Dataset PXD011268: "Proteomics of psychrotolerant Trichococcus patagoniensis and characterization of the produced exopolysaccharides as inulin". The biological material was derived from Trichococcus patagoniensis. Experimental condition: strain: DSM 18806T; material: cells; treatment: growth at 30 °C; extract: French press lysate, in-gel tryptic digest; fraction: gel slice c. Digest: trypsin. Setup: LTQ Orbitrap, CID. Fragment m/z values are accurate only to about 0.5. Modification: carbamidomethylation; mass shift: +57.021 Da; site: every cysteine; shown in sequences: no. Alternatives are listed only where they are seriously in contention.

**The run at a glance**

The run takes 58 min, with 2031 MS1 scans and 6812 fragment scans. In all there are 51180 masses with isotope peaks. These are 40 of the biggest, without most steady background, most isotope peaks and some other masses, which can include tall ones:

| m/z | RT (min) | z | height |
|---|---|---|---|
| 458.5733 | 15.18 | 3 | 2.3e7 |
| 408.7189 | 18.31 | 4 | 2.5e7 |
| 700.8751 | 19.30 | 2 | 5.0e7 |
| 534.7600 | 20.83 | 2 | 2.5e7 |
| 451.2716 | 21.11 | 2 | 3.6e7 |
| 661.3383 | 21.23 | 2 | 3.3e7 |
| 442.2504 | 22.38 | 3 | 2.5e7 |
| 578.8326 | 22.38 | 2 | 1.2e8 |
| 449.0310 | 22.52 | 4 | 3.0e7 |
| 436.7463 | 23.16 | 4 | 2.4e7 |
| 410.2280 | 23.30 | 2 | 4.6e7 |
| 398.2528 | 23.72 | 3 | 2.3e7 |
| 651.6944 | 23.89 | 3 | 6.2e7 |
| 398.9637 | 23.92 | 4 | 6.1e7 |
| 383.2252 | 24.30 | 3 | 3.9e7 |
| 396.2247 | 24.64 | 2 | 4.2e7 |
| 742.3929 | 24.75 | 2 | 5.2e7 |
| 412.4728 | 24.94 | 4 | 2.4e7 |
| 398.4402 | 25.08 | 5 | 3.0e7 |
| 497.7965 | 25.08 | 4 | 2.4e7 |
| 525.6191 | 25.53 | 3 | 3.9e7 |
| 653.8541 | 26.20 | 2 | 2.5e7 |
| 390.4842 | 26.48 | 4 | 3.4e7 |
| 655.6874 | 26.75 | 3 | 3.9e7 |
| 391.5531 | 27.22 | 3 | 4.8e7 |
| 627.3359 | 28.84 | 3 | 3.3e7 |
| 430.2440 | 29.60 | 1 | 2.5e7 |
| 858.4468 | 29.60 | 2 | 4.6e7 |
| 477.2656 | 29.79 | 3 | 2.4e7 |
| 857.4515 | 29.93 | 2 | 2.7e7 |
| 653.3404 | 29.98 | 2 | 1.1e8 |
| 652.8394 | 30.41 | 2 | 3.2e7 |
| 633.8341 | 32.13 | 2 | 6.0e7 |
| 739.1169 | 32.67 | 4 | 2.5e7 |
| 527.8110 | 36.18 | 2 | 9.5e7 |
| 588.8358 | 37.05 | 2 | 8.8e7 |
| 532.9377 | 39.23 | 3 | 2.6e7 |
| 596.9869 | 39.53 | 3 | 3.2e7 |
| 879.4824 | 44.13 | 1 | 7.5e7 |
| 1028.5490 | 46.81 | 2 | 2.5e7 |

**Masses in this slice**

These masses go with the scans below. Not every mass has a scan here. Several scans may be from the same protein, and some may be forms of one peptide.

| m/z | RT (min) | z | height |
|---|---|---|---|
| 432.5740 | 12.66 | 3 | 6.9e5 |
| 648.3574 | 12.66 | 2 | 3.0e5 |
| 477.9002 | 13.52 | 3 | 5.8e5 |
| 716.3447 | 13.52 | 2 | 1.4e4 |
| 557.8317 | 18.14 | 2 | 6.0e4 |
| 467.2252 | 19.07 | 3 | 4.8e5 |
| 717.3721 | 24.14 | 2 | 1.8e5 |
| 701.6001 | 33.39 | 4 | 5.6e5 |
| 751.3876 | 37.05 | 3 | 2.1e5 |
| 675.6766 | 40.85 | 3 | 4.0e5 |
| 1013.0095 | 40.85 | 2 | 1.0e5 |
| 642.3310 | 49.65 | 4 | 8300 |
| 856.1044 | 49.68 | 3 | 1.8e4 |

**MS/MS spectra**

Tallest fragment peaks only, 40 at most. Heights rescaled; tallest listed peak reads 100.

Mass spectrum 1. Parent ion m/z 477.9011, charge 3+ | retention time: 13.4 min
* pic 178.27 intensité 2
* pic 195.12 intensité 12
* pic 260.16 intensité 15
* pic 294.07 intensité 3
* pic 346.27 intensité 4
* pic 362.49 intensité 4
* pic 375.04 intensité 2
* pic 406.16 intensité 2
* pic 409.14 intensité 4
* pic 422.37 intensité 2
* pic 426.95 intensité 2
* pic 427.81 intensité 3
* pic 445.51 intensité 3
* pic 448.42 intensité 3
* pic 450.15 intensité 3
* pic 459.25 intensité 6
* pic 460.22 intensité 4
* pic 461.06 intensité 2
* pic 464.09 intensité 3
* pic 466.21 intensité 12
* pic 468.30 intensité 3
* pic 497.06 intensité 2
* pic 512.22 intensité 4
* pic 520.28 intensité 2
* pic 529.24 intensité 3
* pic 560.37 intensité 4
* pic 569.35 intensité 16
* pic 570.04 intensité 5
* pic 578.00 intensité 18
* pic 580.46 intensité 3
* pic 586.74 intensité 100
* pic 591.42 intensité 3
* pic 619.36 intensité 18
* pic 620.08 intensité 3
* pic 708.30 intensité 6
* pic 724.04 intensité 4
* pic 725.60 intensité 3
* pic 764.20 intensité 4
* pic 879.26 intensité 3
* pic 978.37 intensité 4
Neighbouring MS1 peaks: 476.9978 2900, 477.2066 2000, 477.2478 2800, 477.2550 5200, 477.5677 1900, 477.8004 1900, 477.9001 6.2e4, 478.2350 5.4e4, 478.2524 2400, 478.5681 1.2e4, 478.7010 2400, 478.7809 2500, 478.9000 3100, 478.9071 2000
Marked peaks: 260.16 -> y2 +IK, 512.22 -> y9++, 619.36 -> y11++ +VD, 195.12 -> b2 +GH, 294.07 -> b3 +V, 409.14 -> b4 +D, 466.21 -> b5 +G, 708.30 -> b7 +NK, 529.24 -> b10++ +YAD, 586.74 -> b11++ +D, 578.00 -> b11-H2O++
Assignment: GHVDGNKYADDIK
Confidence: high
Protein: Pyruvate dehydrogenase E1 component subunit alpha (C8U37_101217, A0A2T5IRE5)

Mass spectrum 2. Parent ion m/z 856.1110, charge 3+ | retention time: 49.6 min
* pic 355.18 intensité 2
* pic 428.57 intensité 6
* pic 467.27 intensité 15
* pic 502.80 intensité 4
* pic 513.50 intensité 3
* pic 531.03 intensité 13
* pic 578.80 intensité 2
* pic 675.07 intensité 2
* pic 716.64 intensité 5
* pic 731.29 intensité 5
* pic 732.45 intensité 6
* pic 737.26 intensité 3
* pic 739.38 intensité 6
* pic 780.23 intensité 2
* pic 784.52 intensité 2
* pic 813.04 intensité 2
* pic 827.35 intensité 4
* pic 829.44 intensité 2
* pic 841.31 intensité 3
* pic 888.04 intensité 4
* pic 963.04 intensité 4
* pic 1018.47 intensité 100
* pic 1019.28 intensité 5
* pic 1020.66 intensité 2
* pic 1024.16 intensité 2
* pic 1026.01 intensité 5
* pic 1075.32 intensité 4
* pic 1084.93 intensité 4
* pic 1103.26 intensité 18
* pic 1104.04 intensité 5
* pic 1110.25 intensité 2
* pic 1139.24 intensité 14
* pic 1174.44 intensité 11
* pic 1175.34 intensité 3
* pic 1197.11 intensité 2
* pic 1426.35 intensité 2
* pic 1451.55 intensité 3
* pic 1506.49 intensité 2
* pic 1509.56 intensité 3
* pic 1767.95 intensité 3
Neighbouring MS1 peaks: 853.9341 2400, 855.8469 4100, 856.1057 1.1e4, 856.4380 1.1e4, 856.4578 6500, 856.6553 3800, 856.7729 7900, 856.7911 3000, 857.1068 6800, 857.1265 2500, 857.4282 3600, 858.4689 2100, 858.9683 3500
Marked peaks: 355.18 -> y6++, 1018.47 -> y19++, 1075.32 -> y20++ +I, 1103.26 -> y21++ +G, 1139.24 -> y22++ +A, 1174.44 -> y23++ +A, 531.03 -> b6
Assignment: AM(ox)AAGIPGIQVDGMDMLAVYAVTKK
Confidence: fairly high
Protein: Pyruvate dehydrogenase E1 component subunit alpha (C8U37_101217, A0A2T5IRE5)

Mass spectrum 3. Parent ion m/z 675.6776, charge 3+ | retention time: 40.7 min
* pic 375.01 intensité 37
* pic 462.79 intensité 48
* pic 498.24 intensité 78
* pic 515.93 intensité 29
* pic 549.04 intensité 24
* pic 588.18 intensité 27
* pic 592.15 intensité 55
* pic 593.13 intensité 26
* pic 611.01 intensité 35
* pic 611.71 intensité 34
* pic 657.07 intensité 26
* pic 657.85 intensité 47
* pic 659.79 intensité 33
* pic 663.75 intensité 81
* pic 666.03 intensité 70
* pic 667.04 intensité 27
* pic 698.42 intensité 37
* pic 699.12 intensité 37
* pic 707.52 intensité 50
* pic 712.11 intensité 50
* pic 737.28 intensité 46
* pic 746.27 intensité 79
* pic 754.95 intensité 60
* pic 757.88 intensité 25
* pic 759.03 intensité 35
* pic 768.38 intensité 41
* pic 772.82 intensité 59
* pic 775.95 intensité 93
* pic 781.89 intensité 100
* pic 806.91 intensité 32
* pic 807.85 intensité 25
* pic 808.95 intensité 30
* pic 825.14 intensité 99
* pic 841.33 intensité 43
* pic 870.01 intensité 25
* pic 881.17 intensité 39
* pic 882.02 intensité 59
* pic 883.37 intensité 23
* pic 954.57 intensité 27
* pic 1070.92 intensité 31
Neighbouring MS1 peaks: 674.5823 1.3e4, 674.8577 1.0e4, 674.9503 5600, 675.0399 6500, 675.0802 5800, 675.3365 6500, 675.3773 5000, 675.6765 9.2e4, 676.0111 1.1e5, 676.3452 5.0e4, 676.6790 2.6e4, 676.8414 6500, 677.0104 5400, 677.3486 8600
Marked peaks: 498.24 -> y3 +CYR, 611.01 -> y4 +I, 712.11 -> y5 +T, 841.33 -> y6 +E, 954.57 -> y7 +I, 746.27 -> y13++, 781.89 -> y14++ +A, 657.07 -> b13++
Assignment: EYAVAGNGPVLIETICYR
Confidence: fairly high
Protein: Pyruvate dehydrogenase E1 component subunit alpha (C8U37_101217, A0A2T5IRE5)

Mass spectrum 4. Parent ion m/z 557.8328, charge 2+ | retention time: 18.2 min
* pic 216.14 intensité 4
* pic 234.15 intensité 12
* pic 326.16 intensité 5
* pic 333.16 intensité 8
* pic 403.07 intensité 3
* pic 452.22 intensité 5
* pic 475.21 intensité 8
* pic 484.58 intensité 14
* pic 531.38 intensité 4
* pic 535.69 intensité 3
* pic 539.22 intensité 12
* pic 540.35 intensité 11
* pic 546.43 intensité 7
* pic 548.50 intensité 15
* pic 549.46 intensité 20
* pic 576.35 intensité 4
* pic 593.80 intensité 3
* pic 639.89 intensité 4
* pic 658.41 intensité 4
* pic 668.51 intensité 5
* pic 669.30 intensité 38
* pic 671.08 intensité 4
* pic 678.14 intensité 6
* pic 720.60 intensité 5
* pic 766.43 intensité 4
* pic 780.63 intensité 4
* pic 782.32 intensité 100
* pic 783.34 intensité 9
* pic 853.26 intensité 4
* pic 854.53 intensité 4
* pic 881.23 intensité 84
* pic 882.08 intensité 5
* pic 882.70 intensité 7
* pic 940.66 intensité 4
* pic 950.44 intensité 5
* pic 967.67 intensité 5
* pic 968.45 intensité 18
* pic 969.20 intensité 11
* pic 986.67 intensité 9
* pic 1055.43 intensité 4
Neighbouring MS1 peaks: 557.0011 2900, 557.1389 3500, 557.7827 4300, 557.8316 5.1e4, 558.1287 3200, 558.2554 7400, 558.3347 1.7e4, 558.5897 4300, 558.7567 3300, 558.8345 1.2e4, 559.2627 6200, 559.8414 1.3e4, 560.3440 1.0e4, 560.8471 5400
Marked peaks: 234.15 -> y2 +SK, 333.16 -> y3 +V, 669.30 -> b6, 782.32 -> b7 +I, 968.45 -> b9 +VS, 216.14 -> y2-H2O, 539.22 -> b5-NH3, 950.44 -> b9-H2O, 783.34 -> b7 isotope
Assignment: RAVNDIIVSK
Confidence: fairly high
Protein: Aldehyde-alcohol dehydrogenase (C8U37_1337, A0A2T5I843)

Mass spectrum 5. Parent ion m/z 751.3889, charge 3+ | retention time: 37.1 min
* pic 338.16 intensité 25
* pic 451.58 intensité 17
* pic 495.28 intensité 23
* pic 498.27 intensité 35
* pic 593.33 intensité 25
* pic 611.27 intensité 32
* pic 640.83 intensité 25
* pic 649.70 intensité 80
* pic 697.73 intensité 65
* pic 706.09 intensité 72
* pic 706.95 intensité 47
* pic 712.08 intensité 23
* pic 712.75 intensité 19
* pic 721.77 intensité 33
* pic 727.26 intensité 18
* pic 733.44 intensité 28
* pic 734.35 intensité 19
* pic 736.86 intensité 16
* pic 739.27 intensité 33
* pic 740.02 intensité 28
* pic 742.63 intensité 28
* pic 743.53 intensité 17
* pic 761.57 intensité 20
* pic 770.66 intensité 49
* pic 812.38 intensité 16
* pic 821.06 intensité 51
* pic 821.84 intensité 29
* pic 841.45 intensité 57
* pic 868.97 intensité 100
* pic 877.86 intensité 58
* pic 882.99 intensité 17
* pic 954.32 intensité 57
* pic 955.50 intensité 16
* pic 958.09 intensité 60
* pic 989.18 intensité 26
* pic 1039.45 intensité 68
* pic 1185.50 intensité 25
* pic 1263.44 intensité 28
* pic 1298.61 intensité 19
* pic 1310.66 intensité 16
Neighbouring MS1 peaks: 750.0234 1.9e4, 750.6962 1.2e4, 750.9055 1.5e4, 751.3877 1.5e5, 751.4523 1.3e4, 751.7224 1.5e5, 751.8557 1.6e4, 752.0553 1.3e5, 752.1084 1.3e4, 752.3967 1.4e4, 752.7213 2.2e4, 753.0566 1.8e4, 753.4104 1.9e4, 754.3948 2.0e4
Relative to scan 3, this peptide measures about 227.13 Da heavier. Shared peaks include that scan's y3, y4, y5, y6 and y7. Shifted by that mass, divided by the ion's charge: that scan's b13++ to 770.66 (b15++ here).
Marked peaks: 338.16 -> y2 +YR, 498.27 -> y3 +C, 611.27 -> y4 +I, 712.08 -> y5 +T, 841.45 -> y6 +E, 954.32 -> y7 +I, 1263.44 -> y10 +PVL, 989.18 -> b10, 495.28 -> b10++, 1185.50 -> b12 +PV, 1298.61 -> b13 +L, 649.70 -> b13++, 706.09 -> b14++ +I, 770.66 -> b15++ +E, 877.86 -> b17++ +TI, 958.09 -> b18++ +C, 1039.45 -> b19++ +Y, 640.83 -> b13-H2O++, 812.38 -> b16-H2O++, 868.97 -> b17-H2O++, 733.44 -> a7, 593.33 -> b12++ or y4-H2O, 955.50 -> y7 isotope
Assignment: AREYAVAGNGPVLIETICYR
Confidence: high
Protein: Pyruvate dehydrogenase E1 component subunit alpha (C8U37_101217, A0A2T5IRE5)

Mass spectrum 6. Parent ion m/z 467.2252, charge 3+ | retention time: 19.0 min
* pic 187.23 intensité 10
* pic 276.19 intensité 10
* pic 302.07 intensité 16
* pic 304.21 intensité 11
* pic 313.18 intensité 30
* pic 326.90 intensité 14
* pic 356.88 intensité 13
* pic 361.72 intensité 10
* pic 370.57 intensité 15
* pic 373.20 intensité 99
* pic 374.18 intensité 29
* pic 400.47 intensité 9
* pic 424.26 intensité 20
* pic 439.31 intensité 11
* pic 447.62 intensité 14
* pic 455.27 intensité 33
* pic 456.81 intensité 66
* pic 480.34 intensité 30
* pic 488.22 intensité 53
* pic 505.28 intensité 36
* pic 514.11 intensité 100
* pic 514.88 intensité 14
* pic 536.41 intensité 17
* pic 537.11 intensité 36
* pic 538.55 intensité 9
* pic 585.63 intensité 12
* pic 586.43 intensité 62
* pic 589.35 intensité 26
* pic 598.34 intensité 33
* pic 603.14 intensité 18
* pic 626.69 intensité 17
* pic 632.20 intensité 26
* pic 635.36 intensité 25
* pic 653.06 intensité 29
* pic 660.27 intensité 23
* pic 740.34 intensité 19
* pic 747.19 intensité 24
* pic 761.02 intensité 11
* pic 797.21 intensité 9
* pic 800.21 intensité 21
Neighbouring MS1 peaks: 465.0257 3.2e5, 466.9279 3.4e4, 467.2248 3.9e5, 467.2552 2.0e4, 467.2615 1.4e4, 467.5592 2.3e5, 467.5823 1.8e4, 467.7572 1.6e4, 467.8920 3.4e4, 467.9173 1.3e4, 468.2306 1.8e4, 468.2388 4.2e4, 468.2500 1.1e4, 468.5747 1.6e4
Marked peaks: 276.19 -> y2 +TR, 373.20 -> y3 +P, 187.23 -> y3++, 488.22 -> y4 +D, 603.14 -> y5 +D, 660.27 -> y6 +G, 747.19 -> y7 +S, 598.34 -> y11++, 626.69 -> y12++ +G, 302.07 -> b3 +FGP, 439.31 -> b4 +H, 740.34 -> b7 +TLS, 370.57 -> b7++, 797.21 -> b8 +G, 456.81 -> b9++ +D, 514.11 -> b10++ +D, 589.35 -> y11-H2O++, 361.72 -> b7-H2O++, 447.62 -> b9-H2O++, 505.28 -> b10-H2O++
Assignment: FGPHTLSGDDPTR
Confidence: high
Protein: Pyruvate dehydrogenase E1 component subunit alpha (C8U37_101217, A0A2T5IRE5)

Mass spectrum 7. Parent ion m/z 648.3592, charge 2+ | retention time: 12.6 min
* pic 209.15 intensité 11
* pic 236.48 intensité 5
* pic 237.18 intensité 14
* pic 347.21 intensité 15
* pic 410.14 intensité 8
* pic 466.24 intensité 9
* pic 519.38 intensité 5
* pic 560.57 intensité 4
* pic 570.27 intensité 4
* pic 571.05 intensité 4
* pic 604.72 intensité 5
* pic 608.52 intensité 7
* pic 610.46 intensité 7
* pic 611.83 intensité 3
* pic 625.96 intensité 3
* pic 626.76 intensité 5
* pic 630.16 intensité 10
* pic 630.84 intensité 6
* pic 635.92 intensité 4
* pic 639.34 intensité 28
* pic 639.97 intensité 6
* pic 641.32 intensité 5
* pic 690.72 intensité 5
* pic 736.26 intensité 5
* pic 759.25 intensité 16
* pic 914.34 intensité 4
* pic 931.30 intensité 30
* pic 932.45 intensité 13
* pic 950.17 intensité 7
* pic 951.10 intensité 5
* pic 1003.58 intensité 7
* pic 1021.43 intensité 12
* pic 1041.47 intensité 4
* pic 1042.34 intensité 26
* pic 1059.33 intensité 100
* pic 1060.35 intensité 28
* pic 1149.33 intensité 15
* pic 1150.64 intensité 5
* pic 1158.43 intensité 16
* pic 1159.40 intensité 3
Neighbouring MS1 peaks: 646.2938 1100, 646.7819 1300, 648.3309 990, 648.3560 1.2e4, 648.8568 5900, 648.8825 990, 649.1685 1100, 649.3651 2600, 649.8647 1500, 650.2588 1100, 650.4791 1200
Marked peaks: 759.25 -> y7, 931.30 -> y9 +TA, 1059.33 -> y10 +Q, 1158.43 -> y11 +V, 237.18 -> b2 +HV, 736.26 -> b7, 950.17 -> b9 +TL, 1021.43 -> b10 +A, 1149.33 -> b11 +Q, 914.34 -> y9-NH3, 1041.47 -> y10-H2O, 1042.34 -> y10-NH3, 347.21 -> b3-H2O, 209.15 -> a2, 466.24 -> b4 or y9++, 639.34 -> precursor-H2O++, 932.45 -> y9 isotope, 951.10 -> b9 isotope, 1060.35 -> y10 isotope, 1159.40 -> y11 isotope
Assignment: HVQTAAQTLAQK
Confidence: high
Protein: Pyruvate dehydrogenase E1 component subunit alpha (C8U37_101217, A0A2T5IRE5)

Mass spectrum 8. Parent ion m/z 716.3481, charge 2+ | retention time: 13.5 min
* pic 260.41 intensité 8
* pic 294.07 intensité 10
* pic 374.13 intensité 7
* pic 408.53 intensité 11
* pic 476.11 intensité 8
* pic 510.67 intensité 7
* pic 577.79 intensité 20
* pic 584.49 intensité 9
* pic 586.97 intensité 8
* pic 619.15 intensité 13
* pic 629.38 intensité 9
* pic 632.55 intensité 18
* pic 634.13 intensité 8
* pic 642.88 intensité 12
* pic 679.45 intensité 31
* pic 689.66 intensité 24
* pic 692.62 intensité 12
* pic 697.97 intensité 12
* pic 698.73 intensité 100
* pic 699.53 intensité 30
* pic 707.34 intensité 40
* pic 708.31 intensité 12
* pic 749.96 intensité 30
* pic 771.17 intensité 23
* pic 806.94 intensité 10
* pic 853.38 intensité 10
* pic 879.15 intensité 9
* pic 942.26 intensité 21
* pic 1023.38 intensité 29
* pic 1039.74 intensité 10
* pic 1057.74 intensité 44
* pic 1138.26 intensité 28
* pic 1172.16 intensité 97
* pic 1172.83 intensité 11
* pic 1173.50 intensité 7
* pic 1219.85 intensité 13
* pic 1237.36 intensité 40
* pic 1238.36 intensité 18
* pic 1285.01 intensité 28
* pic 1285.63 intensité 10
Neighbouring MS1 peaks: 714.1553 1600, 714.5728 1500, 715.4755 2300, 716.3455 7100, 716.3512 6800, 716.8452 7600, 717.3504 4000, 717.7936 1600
Marked peaks: 1023.38 -> y9, 1138.26 -> y10 +D, 1237.36 -> y11 +V, 619.15 -> y11++, 294.07 -> b3 +GHV, 942.26 -> b9, 1172.16 -> b11 +DD, 1285.63 -> b12 +I, 853.38 -> b8-H2O, 707.34 -> precursor-H2O++, 1238.36 -> y11 isotope
Assignment: GHVDGNKYADDIK
Confidence: high
Protein: Pyruvate dehydrogenase E1 component subunit alpha (C8U37_101217, A0A2T5IRE5)

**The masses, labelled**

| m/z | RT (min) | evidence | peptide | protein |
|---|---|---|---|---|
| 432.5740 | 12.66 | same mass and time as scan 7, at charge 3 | HVQTAAQTLAQK | Pyruvate dehydrogenase E1 component subunit alpha (A0A2T5IRE5) |
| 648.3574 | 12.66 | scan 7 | HVQTAAQTLAQK | Pyruvate dehydrogenase E1 component subunit alpha (A0A2T5IRE5) |
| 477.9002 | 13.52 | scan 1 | GHVDGNKYADDIK | Pyruvate dehydrogenase E1 component subunit alpha (A0A2T5IRE5) |
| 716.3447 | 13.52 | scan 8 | GHVDGNKYADDIK | Pyruvate dehydrogenase E1 component subunit alpha (A0A2T5IRE5) |
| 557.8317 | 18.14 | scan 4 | RAVNDIIVSK | Aldehyde-alcohol dehydrogenase (A0A2T5I843) |
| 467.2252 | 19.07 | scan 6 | FGPHTLSGDDPTR | Pyruvate dehydrogenase E1 component subunit alpha (A0A2T5IRE5) |
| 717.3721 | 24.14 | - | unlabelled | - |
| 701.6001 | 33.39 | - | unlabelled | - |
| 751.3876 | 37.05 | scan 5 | AREYAVAGNGPVLIETICYR | Pyruvate dehydrogenase E1 component subunit alpha (A0A2T5IRE5) |
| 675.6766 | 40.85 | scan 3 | EYAVAGNGPVLIETICYR | Pyruvate dehydrogenase E1 component subunit alpha (A0A2T5IRE5) |
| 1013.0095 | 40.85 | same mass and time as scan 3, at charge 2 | EYAVAGNGPVLIETICYR | Pyruvate dehydrogenase E1 component subunit alpha (A0A2T5IRE5) |
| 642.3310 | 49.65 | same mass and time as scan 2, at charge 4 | AM(ox)AAGIPGIQVDGMDMLAVYAVTKK | Pyruvate dehydrogenase E1 component subunit alpha (A0A2T5IRE5) |
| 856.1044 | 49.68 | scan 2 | AM(ox)AAGIPGIQVDGMDMLAVYAVTKK | Pyruvate dehydrogenase E1 component subunit alpha (A0A2T5IRE5) |

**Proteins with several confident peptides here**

- Scans 1, 2, 3, 5, 6, 7 and 8: 6 peptides of Pyruvate dehydrogenase E1 component subunit alpha (C8U37_101217, A0A2T5IRE5). These scans cover residues 125-137 and 212-281 of its 369 residues.